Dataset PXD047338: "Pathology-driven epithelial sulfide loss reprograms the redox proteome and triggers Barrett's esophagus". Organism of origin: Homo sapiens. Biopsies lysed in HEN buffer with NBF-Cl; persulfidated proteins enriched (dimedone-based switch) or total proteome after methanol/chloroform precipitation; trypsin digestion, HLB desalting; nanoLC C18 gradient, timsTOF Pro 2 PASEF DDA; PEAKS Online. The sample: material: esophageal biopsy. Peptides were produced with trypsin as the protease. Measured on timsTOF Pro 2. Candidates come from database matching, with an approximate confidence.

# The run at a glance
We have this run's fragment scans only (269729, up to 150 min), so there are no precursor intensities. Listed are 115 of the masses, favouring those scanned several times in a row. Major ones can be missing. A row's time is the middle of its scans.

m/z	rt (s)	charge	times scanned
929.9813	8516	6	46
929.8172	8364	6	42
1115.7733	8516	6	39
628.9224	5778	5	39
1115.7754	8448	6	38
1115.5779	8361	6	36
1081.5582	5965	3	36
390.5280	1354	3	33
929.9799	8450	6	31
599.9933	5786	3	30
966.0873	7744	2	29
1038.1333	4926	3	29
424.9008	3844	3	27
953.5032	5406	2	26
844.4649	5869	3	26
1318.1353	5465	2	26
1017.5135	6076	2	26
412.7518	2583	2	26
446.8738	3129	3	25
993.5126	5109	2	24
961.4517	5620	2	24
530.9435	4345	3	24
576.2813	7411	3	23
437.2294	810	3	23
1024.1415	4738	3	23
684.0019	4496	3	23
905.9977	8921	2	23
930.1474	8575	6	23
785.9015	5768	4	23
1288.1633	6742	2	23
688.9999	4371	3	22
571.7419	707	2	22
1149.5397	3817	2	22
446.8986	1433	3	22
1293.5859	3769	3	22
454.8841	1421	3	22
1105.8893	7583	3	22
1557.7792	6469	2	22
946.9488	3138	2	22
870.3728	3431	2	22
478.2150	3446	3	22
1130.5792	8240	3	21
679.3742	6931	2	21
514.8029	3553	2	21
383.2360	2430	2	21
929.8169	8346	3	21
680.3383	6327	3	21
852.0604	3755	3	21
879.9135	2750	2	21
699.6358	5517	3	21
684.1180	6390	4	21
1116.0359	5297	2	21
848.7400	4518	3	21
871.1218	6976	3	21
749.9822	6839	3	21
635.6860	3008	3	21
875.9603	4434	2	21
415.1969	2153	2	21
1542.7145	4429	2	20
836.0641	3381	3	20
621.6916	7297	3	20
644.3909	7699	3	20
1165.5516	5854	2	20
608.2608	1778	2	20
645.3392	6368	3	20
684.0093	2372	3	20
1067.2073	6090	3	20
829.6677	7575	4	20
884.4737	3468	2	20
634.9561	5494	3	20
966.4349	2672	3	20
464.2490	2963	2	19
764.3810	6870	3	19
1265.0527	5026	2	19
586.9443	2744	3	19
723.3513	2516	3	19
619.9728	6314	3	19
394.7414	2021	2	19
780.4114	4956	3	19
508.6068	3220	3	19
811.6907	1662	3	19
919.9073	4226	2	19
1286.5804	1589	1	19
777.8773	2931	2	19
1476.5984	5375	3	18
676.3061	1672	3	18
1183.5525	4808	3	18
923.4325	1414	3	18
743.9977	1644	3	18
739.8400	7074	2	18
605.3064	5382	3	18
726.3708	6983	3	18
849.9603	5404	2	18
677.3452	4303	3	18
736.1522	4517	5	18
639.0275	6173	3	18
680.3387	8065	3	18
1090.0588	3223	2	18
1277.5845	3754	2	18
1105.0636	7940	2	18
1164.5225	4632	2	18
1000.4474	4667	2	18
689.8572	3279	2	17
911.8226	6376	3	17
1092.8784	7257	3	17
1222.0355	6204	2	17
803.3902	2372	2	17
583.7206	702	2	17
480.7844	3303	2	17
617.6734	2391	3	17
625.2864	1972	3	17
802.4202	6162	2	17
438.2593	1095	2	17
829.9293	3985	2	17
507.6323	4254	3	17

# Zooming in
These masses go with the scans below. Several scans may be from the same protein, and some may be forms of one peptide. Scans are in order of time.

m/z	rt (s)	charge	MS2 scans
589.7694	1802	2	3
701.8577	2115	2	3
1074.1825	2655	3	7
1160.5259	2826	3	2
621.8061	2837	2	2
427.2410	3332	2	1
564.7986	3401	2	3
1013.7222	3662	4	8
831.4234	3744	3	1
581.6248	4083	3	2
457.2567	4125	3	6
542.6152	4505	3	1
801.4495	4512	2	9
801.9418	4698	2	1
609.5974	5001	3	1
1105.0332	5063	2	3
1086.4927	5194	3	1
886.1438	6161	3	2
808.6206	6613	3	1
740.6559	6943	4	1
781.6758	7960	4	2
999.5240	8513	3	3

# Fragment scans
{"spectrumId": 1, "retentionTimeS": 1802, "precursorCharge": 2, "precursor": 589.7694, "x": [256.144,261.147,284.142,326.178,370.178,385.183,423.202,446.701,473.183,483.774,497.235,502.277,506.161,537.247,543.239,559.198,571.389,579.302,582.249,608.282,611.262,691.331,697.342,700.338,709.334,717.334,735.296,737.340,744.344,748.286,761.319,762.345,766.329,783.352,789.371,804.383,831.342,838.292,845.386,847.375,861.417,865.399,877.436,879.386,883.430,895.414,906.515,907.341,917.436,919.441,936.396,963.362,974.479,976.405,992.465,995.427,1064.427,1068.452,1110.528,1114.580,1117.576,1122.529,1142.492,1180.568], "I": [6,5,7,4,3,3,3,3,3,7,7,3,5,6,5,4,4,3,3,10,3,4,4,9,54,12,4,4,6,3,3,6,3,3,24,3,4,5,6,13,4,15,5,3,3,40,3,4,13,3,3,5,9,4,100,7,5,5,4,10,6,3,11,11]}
Potential peptides: {"DAPWTASSSEK": 0.99}
Source protein: Vigilin (HDLBP, Q00341)
Fragment assignments:
y9+: 992.465
y7+: 709.334
y8+: 895.414
y6+: 608.282
y5+: 537.247
y7-H2O+: 691.331
int PWT: 385.183

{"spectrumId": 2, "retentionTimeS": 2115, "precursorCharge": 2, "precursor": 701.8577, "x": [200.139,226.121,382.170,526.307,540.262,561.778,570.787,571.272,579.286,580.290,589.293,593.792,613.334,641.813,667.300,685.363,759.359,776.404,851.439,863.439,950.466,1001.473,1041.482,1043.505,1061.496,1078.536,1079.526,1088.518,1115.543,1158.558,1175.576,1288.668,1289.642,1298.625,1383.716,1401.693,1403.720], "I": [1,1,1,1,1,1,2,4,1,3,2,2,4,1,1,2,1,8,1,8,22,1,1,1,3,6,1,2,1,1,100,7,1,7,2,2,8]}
Potential peptides: {"NLPQSSYSHLTR": 0.99}
Source protein: Extracellular matrix protein 1 (ECM1, Q16610)
Fragment assignments:
y10+: 1175.576
y8+: 950.466
y7+: 863.439
y6+: 776.404
y11+: 1288.668
y9+: 1078.536
y5+: 613.334
y9-NH3+: 1061.496
y10-H2O++: 579.286
y10-NH3+: 1158.558
a2+: 200.139
y4+: 526.307

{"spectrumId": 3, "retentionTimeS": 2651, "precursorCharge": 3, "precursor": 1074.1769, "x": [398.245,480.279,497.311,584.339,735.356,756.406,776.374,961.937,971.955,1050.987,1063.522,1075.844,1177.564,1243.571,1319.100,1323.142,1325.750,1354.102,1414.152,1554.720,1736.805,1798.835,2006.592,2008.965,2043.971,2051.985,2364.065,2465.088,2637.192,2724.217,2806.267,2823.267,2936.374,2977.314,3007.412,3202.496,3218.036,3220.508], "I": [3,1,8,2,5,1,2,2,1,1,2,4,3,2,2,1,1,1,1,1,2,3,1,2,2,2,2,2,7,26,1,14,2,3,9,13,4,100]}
Potential peptides: {"NVALVSGDTENAKGQGEQGSTGGTNISSTSEPK": 0.90}
Source protein: Extracellular matrix protein 1 (ECM1, Q16610)
Fragment assignments:
prec+: 3220.508
y28+: 2724.217
y29+: 2823.267
y31+: 3007.412
b5+: 497.311
y27+: 2637.192
y7+: 735.356
b18+: 1798.835
b31+: 2977.314
b4+: 398.245
y12+: 1177.564
y18+: 1736.805
b21+: 2043.971
y27++: 1319.100
b26++: 1243.571
y30+: 2936.374
b6+: 584.339
y24+: 2364.065
y10+: 1063.522
b20++: 971.955
b22++: 1050.987
y28-NH3++: 1354.102
b5-NH3+: 480.279
y29-NH3+: 2806.267

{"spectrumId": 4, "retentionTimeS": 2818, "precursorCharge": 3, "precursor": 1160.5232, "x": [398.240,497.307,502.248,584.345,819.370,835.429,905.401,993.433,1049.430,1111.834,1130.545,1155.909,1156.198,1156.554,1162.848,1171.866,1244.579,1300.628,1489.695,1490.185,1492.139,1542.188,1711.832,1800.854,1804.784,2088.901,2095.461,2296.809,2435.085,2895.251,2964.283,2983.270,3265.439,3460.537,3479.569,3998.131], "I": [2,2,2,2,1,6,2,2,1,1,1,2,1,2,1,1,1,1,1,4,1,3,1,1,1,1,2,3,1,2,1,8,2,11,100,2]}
Potential peptides: {"NVALVSGDTENAKGQGEQGSTGGTN[Deamidated]ISSTSEPKEE": 0.25, "NVALVSGDTEN[Deamidated]AKGQGEQGSTGGTNISSTSEPKEE": 0.20, "NVALVSGDTENAKGQGEQ[Deamidated]GSTGGTNISSTSEPKEE": 0.05, "something unlisted": 0.50}
Same sequence; the site is what is uncertain.
Source protein: Extracellular matrix protein 1 (ECM1, Q16610), if the peptide is right
Fragment assignments, taking the likeliest candidate:
prec+: 3479.569
y30+: 2983.270
b31++ isotope: 1490.185
y4+: 502.248
y9+: 993.433
y18++: 905.401
b4+: 398.240
b5+: 497.307
b6+: 584.345
b31++: 1489.695
y30++: 1492.139
y7+: 819.370

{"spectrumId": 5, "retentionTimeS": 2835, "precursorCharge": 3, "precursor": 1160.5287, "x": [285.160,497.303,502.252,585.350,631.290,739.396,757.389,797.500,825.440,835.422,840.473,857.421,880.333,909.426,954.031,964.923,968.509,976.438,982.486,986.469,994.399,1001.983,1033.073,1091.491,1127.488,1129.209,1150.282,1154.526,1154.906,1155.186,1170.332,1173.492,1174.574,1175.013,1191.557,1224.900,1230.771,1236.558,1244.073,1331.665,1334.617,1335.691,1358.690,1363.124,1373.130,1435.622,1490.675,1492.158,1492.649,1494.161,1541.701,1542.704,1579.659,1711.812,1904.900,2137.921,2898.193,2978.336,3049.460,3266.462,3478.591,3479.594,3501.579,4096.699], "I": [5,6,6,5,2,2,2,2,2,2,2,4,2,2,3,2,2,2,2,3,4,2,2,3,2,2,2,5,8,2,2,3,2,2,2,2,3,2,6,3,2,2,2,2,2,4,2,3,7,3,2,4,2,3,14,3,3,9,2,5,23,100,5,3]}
Potential peptides: {"NVALVSGDTEN[Deamidated]AKGQGEQGSTGGTNISSTSEPKEE": 0.45, "NVALVSGDTENAKGQGEQGSTGGTN[Deamidated]ISSTSEPKEE": 0.20, "NVALVSGDTENAKGQGEQ[Deamidated]GSTGGTNISSTSEPKEE": 0.10, "NVALVSGDTENAKGQ[Deamidated]GEQGSTGGTNISSTSEPKEE": 0.05, "something unlisted": 0.20}
Same sequence; the site is what is uncertain.
Source protein: Extracellular matrix protein 1 (ECM1, Q16610), if the peptide is right
Fragment assignments, taking the likeliest candidate:
prec+: 3479.594
b31+: 2978.336
y30++ isotope: 1492.649
b26++: 1244.073
y4+: 502.252
b5+: 497.303
y33+: 3266.462
b3+: 285.160
y23++: 1154.526
b9+: 857.421
b10+: 986.469
y30++: 1492.158
y31++: 1541.701
y5+: 631.290
b29-NH3++: 1373.130

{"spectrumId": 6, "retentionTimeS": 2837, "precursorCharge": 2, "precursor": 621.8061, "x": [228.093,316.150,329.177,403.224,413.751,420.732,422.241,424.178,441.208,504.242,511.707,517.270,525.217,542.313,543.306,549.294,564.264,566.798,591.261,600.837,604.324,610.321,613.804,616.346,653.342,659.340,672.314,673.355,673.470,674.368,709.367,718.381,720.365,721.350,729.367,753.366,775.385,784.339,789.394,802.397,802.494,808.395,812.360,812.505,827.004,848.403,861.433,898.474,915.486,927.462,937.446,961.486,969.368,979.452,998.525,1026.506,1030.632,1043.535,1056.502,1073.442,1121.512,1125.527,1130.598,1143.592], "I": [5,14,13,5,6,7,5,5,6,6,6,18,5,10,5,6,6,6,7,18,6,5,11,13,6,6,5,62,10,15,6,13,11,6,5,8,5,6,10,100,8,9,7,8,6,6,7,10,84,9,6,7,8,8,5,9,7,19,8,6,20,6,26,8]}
Potential peptides: {"VSFTGSVPTGM[Dioxidation]K": 0.25, "something unlisted": 0.75}
Source protein: 4-trimethylaminobutyraldehyde dehydrogenase (ALDH9A1, P49189), if the peptide is right
Fragment assignments:
y8+: 808.395
y10+: 1056.502
y11-H2O+: 1125.527
b8+: 775.385

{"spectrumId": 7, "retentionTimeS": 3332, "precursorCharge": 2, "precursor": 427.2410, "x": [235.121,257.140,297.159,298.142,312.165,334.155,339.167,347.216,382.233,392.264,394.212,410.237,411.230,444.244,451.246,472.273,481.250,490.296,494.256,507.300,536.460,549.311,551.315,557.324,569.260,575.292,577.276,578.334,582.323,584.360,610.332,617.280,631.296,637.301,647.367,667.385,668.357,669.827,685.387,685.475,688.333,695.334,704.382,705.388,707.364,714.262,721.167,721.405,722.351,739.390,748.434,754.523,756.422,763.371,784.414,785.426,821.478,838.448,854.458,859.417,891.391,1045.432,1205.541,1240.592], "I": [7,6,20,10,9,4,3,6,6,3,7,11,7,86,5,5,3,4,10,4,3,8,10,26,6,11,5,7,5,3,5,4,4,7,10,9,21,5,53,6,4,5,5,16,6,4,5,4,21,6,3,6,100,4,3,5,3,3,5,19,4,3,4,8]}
Potential peptides: {"PAQLPAEK": 0.99}
Source protein: Extracellular matrix protein 1 (ECM1, Q16610)
Fragment assignments:
y7+: 756.422
y4+: 444.244
y6+: 685.387
y5+: 557.324
y6-NH3+: 668.357
b3+: 297.159
b4+: 410.237
y6-H2O+: 667.385
b6+: 578.334
y7-NH3+: 739.390
b7+: 707.364
b5+: 507.300

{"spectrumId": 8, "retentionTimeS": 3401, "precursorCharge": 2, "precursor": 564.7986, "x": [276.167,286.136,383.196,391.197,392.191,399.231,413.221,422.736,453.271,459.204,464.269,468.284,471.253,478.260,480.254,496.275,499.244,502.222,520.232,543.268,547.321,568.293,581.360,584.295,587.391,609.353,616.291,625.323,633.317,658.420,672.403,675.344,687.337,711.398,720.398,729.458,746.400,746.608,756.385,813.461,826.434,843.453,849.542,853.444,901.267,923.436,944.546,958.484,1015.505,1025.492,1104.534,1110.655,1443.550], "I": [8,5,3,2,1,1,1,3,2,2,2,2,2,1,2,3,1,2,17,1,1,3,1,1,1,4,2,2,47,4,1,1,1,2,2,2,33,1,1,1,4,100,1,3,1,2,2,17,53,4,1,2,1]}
Potential peptides: {"IGDPLLEDTR": 0.99}
Source protein: 4-trimethylaminobutyraldehyde dehydrogenase (ALDH9A1, P49189)
Fragment assignments:
y7+: 843.453
y9+: 1015.505
y5+: 633.317
y6+: 746.400
y8+: 958.484
y4+: 520.232
y2+: 276.167
b3+: 286.136
y7-NH3+: 826.434
b6+: 609.353
int PLLED: 568.293
b8+: 853.444
b4+: 383.196
b5+: 496.275
y3+: 391.197
y5-NH3+: 616.291
int LEDT: 459.204
b7-H2O+: 720.398
int PLLE: 453.271
y4-H2O+: 502.222
y7-H2O++: 413.221
y9-H2O++: 499.244
a6+: 581.360
b5-H2O+: 478.260
Another precursor seems to contribute: LATNAAVTVLR/2 at m/z 564.84, with b5+ 471.253, y6+ 658.420, y7+ 729.458, y9+ 944.546

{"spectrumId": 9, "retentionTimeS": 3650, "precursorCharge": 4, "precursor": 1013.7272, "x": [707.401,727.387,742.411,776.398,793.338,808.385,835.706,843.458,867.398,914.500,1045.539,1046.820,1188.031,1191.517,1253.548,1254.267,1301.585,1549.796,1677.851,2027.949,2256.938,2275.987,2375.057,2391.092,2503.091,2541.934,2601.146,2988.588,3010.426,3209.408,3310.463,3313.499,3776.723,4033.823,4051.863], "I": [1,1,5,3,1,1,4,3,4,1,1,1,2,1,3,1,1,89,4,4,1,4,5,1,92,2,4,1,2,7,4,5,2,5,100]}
Potential peptides: {"SLPM[Oxidation]DHPDSSQHGPPFEGQSQVQPPPSQEATPLQQEK": 0.60, "something unlisted": 0.40}
Source protein: Extracellular matrix protein 1 (ECM1, Q16610), if the peptide is right
Fragment assignments:
b23+: 2503.091
y14+: 1549.796
b30+: 3209.408
b22+: 2375.057
y6+: 742.411
y15+: 1677.851
b24+++: 867.398
b31+: 3310.463
b21+: 2275.987
y7+: 843.458
b22++: 1188.031
b35+: 3776.723
y8+: 914.500
b29+++: 1046.820

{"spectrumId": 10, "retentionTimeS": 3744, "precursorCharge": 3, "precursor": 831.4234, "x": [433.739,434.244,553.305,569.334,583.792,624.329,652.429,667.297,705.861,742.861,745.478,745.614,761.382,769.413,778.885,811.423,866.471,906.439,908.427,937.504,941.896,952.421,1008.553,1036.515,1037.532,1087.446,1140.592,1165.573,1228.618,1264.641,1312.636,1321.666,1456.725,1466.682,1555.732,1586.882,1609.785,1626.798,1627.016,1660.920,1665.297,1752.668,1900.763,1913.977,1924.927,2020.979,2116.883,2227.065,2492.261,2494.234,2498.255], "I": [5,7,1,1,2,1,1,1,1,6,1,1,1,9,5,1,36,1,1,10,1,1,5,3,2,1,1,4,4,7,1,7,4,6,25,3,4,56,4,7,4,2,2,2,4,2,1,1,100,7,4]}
Potential peptides: {"QLRPEHFQEVGYAAPP[Oxidation]SPPLSR": 0.35, "something unlisted": 0.65}
Source protein: Extracellular matrix protein 1 (ECM1, Q16610), if the peptide is right
Fragment assignments:
prec+: 2492.261
b14+: 1626.798
y8+: 866.471
y9+: 937.504
y7+: 769.413
b10+: 1264.641
b11+: 1321.666
b12++: 742.861
y10+: 1008.553
y8++: 433.739
y14+: 1456.725
y12+: 1228.618
b14-NH3+: 1609.785
b9+: 1165.573
b8+: 1036.515
b18+: 2020.979
y5+: 569.334

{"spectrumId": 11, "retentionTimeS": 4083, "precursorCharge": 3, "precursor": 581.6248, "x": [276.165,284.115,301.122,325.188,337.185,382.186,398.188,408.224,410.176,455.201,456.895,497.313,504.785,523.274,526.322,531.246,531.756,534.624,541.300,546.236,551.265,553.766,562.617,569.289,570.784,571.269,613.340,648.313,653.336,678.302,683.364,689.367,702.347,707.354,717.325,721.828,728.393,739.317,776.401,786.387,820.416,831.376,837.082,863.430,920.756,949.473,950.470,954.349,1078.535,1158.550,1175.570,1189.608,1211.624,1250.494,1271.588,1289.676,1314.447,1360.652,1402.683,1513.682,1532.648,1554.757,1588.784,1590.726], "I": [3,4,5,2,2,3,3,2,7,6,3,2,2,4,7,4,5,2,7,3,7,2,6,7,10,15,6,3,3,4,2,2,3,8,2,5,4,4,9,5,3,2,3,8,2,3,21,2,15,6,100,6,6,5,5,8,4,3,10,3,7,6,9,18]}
Against scan 2, this peptide measures about 340.15 Da heavier. Shared peaks include that scan's y5+, y6+, y7+, y8+, y9+ and y10+.
Potential peptides: {"GPWNLPQSSYSHLTR": 0.99}
Source protein: Extracellular matrix protein 1 (ECM1, Q16610)
Fragment assignments:
y10+: 1175.570
y8+: 950.470
y9+: 1078.535
y12+: 1402.683
y13+: 1588.784
y6+: 776.401
y7+: 863.430
b5-NH3+: 551.265
y5+: 613.340
y14+++: 562.617
y10-NH3+: 1158.550
b4+: 455.201
y13-NH3++: 786.387
y9-NH3++: 531.246
b6-NH3+: 648.313
y2+: 276.165
int NLP: 325.188

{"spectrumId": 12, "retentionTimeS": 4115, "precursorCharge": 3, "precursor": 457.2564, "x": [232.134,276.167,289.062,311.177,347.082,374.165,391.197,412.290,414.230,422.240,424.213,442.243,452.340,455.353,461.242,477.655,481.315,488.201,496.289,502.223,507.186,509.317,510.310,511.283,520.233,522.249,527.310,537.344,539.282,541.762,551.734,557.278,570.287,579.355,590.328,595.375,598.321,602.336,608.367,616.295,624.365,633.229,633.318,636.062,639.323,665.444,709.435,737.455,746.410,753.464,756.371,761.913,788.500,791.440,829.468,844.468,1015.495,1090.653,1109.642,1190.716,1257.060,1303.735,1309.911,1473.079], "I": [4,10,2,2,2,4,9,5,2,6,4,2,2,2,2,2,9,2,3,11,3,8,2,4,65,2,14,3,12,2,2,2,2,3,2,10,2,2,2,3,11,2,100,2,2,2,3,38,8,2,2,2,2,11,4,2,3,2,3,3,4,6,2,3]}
Relative to scan 8, this peptide measures about 241.16 Da heavier. The peaks in common include that scan's y2+, y3+, y4+, y5+, y6+ and y9+. Moved by the same mass: that scan's b3+ to 527.310 (b5+ here), b4+ to 624.365 (b6+ here), b5+ to 737.455 (b7+ here).
Potential peptides: {"IKIGDPLLEDTR": 0.99}
Source protein: 4-trimethylaminobutyraldehyde dehydrogenase (ALDH9A1, P49189)
Fragment assignments:
y5+: 633.318
y4+: 520.233
b7+: 737.455
b5+: 527.310
b6+: 624.365
y4-H2O+: 502.223
y2+: 276.167
y3+: 391.197
y6+: 746.410
b5-H2O+: 509.317
y7++: 422.240
b4+: 412.290
y3-NH3+: 374.165
y5-NH3+: 616.295
y9+: 1015.495
b11++: 598.321
int KIGD: 414.230

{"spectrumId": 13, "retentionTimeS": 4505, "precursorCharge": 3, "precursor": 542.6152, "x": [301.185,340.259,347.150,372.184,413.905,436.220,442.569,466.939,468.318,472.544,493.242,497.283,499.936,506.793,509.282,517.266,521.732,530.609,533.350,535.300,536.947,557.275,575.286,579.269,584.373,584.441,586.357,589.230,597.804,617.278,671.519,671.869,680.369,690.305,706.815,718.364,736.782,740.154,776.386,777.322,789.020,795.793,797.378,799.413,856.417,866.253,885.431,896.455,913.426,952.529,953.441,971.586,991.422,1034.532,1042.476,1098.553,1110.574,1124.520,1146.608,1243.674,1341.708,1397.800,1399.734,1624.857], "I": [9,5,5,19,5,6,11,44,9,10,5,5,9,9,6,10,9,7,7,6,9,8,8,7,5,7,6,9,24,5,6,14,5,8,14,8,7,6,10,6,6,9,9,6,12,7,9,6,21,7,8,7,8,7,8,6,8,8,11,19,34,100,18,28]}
Potential peptides: {"EVGPPLPQEAVPLQK + an aluminium ion in place of three protons (+23.958 Da) (site open)": 0.40, "something unlisted": 0.60}
Source protein: Extracellular matrix protein 1 (ECM1, Q16610), if the peptide is right
Fragment assignments:
y10+: 1146.608
y9++: 517.266
prec-NH3+++: 536.947
b10+: 1042.476
b11-NH3+: 1124.520
y5+: 584.373

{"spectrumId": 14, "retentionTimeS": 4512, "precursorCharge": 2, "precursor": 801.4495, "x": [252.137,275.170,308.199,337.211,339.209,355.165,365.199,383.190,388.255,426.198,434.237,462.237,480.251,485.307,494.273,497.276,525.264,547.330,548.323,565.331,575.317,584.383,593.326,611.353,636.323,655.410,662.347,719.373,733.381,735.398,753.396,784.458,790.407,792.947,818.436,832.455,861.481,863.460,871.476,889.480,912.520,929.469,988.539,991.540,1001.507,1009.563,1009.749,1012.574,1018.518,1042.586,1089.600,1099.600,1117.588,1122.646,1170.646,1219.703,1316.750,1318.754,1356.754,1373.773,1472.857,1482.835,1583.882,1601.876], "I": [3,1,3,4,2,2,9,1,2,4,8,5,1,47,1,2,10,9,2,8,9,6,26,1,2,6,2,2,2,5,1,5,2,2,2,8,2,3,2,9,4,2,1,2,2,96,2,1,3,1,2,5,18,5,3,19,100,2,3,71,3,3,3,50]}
Potential peptides: {"EVGPPLPQEAVPLQK": 0.99}
Source protein: Extracellular matrix protein 1 (ECM1, Q16610)
Fragment assignments:
y12+: 1316.750
y9+: 1009.563
y13+: 1373.773
prec+: 1601.876
y4+: 485.307
b6+: 593.326
y11+: 1219.703
b11+: 1117.588
int PQEAV: 525.264
b6-H2O+: 575.317
a6+: 565.331
y6+: 655.410
y5+: 584.383
y10+: 1122.646
y7+: 784.458
b5-H2O+: 462.237
int PQEA: 426.198
y8+: 912.520
b10+: 1018.518
y14+: 1472.857
y13-NH3+: 1356.754
y3+: 388.255
y9-H2O+: 991.540
b8+: 818.436
prec-NH3++: 792.947
int PPLPQE: 662.347
b9-H2O+: 929.469
b10-NH3+: 1001.507
b4+: 383.190
b5+: 480.251
y2+: 275.170

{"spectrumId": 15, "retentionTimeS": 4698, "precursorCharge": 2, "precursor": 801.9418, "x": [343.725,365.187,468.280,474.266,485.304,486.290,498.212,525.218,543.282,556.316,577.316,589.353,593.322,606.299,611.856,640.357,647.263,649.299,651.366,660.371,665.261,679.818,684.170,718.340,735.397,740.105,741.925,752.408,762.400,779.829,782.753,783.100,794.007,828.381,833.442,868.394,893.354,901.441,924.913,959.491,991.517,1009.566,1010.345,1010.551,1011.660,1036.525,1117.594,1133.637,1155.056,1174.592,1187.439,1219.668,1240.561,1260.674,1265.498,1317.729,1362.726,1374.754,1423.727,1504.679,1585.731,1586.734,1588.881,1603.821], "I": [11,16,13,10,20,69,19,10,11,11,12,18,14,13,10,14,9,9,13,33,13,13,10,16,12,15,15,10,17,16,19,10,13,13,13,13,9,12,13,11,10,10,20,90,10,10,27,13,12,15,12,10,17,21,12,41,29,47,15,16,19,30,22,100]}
Potential peptides: {"EVGPPLPQEAVPLQ[Deamidated]K": 0.40, "something unlisted": 0.60}
Source protein: Extracellular matrix protein 1 (ECM1, Q16610), if the peptide is right
Fragment assignments:
y9+: 1010.551
y4+: 486.290
y13+: 1374.754
y12+: 1317.729
b11+: 1117.594
b4-H2O+: 365.187
b6+: 593.322
y4-H2O+: 468.280

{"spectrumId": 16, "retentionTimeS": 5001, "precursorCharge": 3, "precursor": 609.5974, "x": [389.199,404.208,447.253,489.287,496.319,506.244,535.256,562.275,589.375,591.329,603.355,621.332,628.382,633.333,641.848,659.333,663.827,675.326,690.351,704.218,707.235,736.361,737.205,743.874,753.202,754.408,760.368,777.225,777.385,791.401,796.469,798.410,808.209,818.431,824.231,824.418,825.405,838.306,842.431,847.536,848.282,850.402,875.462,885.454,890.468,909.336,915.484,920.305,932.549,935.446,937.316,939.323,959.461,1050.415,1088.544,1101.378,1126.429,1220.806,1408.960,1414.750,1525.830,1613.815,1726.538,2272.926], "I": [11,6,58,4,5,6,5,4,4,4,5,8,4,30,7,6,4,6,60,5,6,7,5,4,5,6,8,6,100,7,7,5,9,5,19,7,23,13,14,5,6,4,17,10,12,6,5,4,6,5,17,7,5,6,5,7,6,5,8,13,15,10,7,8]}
Potential peptides: {"EATSVYHDM[Oxidation]SIDSPMK": 0.60, "something unlisted": 0.40}
Source protein: Rhotekin-2 (RTKN2, Q8IZC4), if the peptide is right
Fragment assignments:
y7+: 777.385
y6+: 690.351
y7++: 389.199
y7-NH3+: 760.368
b9+: 1050.415

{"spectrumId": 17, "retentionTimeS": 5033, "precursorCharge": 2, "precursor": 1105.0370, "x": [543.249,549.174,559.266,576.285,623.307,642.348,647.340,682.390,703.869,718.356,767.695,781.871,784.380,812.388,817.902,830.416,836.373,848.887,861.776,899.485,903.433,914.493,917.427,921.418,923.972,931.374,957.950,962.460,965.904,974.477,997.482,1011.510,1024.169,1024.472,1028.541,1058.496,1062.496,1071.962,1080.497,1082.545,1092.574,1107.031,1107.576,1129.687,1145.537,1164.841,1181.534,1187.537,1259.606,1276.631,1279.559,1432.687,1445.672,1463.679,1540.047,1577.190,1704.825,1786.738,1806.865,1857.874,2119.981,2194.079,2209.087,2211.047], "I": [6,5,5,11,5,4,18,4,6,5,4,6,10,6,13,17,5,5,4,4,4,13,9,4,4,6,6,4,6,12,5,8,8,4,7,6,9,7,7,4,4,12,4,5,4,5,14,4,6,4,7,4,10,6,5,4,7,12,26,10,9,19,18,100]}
Potential peptides: {"VSAGNGGSSLSYTNPAVAATSANL": 0.90}
Source protein: Mucin-1 (MUC1, P15941)
Fragment assignments:
y7+: 647.340
prec+: 2209.087
b10+: 830.416
b13+: 1181.534
y10+: 914.493
b16-H2O+: 1445.672
b11+: 917.427
b12-H2O+: 1062.496
y11-NH3+: 1011.510
y11+: 1028.541
b12+: 1080.497
b19+: 1704.825
b10-H2O+: 812.388
b16+: 1463.679
b7+: 543.249
y6-NH3+: 559.266

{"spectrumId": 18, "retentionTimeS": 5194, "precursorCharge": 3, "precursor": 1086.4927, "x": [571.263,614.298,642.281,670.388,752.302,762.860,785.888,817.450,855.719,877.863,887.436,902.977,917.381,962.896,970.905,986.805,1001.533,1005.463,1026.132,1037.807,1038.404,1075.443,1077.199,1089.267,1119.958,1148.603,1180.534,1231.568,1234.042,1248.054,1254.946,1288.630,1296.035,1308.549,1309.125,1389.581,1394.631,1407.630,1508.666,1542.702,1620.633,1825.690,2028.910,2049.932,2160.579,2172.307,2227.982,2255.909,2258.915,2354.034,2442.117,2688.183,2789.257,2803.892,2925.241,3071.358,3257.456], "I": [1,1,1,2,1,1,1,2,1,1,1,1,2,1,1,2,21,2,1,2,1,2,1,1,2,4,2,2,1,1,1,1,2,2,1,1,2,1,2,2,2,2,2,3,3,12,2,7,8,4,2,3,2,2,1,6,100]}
Potential peptides: {"DAPWTASSSEKAPDM[Oxidation]SSSEEFPSFGAQVAPK": 0.90}
Source protein: Vigilin (HDLBP, Q00341)
Fragment assignments:
prec+: 3257.456
y10+: 1001.533
y29+: 3071.358
y11+: 1148.603
y23+: 2442.117
y7+: 670.388
b12+: 1231.568
b21-H2O++: 1119.958
y27++: 1394.631
y8+: 817.450
b18-H2O++: 917.381
y19-NH3++: 1005.463
b6+: 642.281
b28-H2O+: 2925.241

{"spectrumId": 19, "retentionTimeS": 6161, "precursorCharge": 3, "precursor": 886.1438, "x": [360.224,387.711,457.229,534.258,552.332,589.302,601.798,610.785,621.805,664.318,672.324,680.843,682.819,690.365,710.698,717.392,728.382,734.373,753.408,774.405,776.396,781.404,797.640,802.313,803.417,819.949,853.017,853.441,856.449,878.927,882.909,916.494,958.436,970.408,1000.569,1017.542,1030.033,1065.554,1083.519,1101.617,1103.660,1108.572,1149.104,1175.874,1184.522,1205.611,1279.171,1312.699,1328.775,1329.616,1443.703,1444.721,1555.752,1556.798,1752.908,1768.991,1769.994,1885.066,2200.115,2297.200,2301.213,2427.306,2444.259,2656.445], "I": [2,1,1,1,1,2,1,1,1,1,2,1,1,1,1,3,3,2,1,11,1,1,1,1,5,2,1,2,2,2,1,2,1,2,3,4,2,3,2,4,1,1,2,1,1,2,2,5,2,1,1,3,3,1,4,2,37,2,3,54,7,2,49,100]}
Potential peptides: {"VIFPAAEDKDQDLITIIGKEDAVR": 0.90}
Source protein: Vigilin (HDLBP, Q00341)
Fragment assignments:
y21+: 2297.200
y22+: 2444.259
y7+: 774.405
y10+: 1101.617
b16-NH3+: 1752.908
y9+: 1000.569
y6+: 717.392
y20+: 2200.115
b7+: 728.382
y21++: 1149.104
b3+: 360.224
y23++: 1279.171
y5+: 589.302
y7++: 387.711
b12+: 1329.616

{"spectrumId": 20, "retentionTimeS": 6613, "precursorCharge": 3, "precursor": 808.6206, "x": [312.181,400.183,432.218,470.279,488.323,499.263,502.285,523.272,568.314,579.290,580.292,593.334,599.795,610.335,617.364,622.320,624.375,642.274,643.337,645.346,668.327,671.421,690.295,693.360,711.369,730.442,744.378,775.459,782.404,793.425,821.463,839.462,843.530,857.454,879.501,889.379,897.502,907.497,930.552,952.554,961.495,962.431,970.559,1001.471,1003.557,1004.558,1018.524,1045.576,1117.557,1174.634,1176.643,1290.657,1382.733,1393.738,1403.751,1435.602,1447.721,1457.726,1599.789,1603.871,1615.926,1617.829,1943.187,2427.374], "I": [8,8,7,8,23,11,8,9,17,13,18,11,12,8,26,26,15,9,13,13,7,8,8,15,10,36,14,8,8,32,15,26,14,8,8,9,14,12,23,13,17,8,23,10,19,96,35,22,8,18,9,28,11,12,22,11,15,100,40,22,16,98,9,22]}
Potential peptides: unidentified

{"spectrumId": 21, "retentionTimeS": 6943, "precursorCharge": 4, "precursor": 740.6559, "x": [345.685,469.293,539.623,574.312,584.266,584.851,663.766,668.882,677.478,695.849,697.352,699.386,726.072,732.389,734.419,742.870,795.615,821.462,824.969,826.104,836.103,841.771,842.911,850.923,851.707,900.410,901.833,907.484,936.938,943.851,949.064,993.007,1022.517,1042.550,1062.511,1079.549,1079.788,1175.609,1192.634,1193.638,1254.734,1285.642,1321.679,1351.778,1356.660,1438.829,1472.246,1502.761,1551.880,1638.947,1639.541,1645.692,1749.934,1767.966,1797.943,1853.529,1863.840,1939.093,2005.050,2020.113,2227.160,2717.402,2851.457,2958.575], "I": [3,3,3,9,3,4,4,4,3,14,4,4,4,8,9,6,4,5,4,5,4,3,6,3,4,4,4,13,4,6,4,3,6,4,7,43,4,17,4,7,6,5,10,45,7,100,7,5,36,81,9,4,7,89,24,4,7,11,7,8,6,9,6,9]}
Potential peptides: {"LQELHLSSNGLESLSPEFLRPVPQLR": 0.90}
Source protein: Leucine-rich alpha-2-glycoprotein (LRG1, P02750)
Fragment assignments:
y12+: 1438.829
y15+: 1767.966
y14+: 1638.947
y11+: 1351.778
b10+: 1079.549
y13+: 1551.880
b11-NH3+: 1175.609
b13-H2O++: 695.849
b12+: 1321.679
b6+: 734.419
y15-H2O+: 1749.934
b10-NH3+: 1062.511
b9+: 1022.517
y10+: 1254.734
b7+: 821.462
y22+++: 826.104
b11+: 1192.634

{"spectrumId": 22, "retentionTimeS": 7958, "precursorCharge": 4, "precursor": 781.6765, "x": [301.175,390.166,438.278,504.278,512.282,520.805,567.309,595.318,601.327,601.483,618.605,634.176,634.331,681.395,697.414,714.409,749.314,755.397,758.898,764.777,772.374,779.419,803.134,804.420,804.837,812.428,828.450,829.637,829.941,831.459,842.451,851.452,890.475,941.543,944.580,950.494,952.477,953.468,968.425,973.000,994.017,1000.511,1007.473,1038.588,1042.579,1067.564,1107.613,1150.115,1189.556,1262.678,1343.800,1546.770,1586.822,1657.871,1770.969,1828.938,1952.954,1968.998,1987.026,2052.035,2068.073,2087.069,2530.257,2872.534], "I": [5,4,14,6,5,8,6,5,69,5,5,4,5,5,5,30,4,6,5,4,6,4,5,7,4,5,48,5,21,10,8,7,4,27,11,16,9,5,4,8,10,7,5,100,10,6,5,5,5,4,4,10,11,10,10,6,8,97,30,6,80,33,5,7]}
Potential peptides: {"KLNNLTFLYLDHNALESVPLNLPESLR": 0.99}
Source protein: Mimecan (OGN, P20774)
Fragment assignments:
y9+: 1038.588
b17-H2O+: 1968.998
b18-H2O+: 2068.073
y5+: 601.327
y7+: 828.450
b17+: 1987.026
y6+: 714.409
y8+: 941.543
b16++: 950.494
b13+: 1586.822
b14+: 1657.871
b17++: 994.017
b7+: 831.459
b15+: 1770.969
y17++: 952.477
y18-NH3++: 1000.511
y4+: 504.278
b9+: 1107.613
y22-NH3++: 1262.678

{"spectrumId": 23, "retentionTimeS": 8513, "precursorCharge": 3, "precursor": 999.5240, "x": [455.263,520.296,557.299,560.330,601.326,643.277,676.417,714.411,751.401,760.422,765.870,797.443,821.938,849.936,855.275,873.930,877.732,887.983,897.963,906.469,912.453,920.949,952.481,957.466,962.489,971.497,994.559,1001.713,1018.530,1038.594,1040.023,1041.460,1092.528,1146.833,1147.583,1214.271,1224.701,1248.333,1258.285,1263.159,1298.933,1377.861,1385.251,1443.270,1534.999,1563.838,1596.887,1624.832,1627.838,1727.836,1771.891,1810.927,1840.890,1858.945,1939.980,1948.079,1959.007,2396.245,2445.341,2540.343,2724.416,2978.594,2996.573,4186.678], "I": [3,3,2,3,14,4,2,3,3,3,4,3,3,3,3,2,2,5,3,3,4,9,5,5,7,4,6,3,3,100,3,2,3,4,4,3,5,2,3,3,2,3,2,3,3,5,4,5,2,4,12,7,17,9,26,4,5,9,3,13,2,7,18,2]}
Potential peptides: {"LNNLTFLYLDHNALESVPLNLPESLR selected as M+1": 0.80, "something unlisted": 0.20}
Source protein: Mimecan (OGN, P20774), if the peptide is right
Fragment assignments:
y9+: 1038.594
b17-H2O+: 1939.980
b16-H2O+: 1840.890
y5+: 601.326
b15+: 1771.891
b16+: 1858.945
b16-H2O++: 920.949
b8-NH3+: 962.489
y17++: 952.481
y11+: 1224.701
b14-H2O+: 1624.832
b4+: 455.263
y10-H2O++: 560.330
b14++: 821.938
y6+: 714.411
y14-H2O++: 760.422

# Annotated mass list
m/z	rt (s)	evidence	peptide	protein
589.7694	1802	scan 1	DAPWTASSSEK	HDLBP
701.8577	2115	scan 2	NLPQSSYSHLTR	ECM1
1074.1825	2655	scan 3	NVALVSGDTENAKGQGEQGSTGGTNISSTSEPK	ECM1
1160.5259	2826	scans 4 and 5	NVALVSGDTEN[Deamidated]AKGQGEQGSTGGTNISSTSEPKEE (only a guess)	ECM1, if the peptide is right
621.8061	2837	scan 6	VSFTGSVPTGM[Dioxidation]K (only a guess)	ALDH9A1, if the peptide is right
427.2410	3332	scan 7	PAQLPAEK	ECM1
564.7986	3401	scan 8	IGDPLLEDTR	ALDH9A1
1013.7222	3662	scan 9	SLPM[Oxidation]DHPDSSQHGPPFEGQSQVQPPPSQEATPLQQEK (uncertain)	ECM1, if the peptide is right
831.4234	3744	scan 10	QLRPEHFQEVGYAAPP[Oxidation]SPPLSR (only a guess)	ECM1, if the peptide is right
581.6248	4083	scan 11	GPWNLPQSSYSHLTR	ECM1
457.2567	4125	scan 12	IKIGDPLLEDTR	ALDH9A1
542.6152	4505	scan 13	EVGPPLPQEAVPLQK plus an aluminium ion in place of three protons (+23.958 Da), site not determined (only a guess)	ECM1, if the peptide is right
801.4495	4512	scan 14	EVGPPLPQEAVPLQK	ECM1
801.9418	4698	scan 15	EVGPPLPQEAVPLQ[Deamidated]K (only a guess)	ECM1, if the peptide is right
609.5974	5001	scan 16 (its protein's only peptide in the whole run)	EATSVYHDM[Oxidation]SIDSPMK (uncertain)	RTKN2, if the peptide is right (rests on one peptide)
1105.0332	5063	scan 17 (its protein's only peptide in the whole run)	VSAGNGGSSLSYTNPAVAATSANL	MUC1 (rests on one peptide)
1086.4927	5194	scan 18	DAPWTASSSEKAPDM[Oxidation]SSSEEFPSFGAQVAPK	HDLBP
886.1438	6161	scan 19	VIFPAAEDKDQDLITIIGKEDAVR	HDLBP
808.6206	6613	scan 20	no label	-
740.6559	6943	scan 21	LQELHLSSNGLESLSPEFLRPVPQLR	LRG1
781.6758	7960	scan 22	KLNNLTFLYLDHNALESVPLNLPESLR	OGN
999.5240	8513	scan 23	LNNLTFLYLDHNALESVPLNLPESLR selected as M+1 (uncertain)	OGN, if the peptide is right

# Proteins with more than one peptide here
- Scans 1, 18 and 19: 3 peptides of Vigilin (HDLBP, Q00341). These scans cover residues 761-784 and 1230-1260 of its 1268 residues.
- Scans 2, 3, 7, 11 and 14: 5 peptides of Extracellular matrix protein 1 (ECM1, Q16610). These scans cover residues 93-115, 191-205 and 506-538 of its 540 residues. Scans 4, 5, 9, 10, 13 and 15 may belong here too.
- Scans 8 and 12: 2 peptides of 4-trimethylaminobutyraldehyde dehydrogenase (ALDH9A1, P49189). These scans cover residues 315-326 of its 494 residues. Scan 6 may belong here too.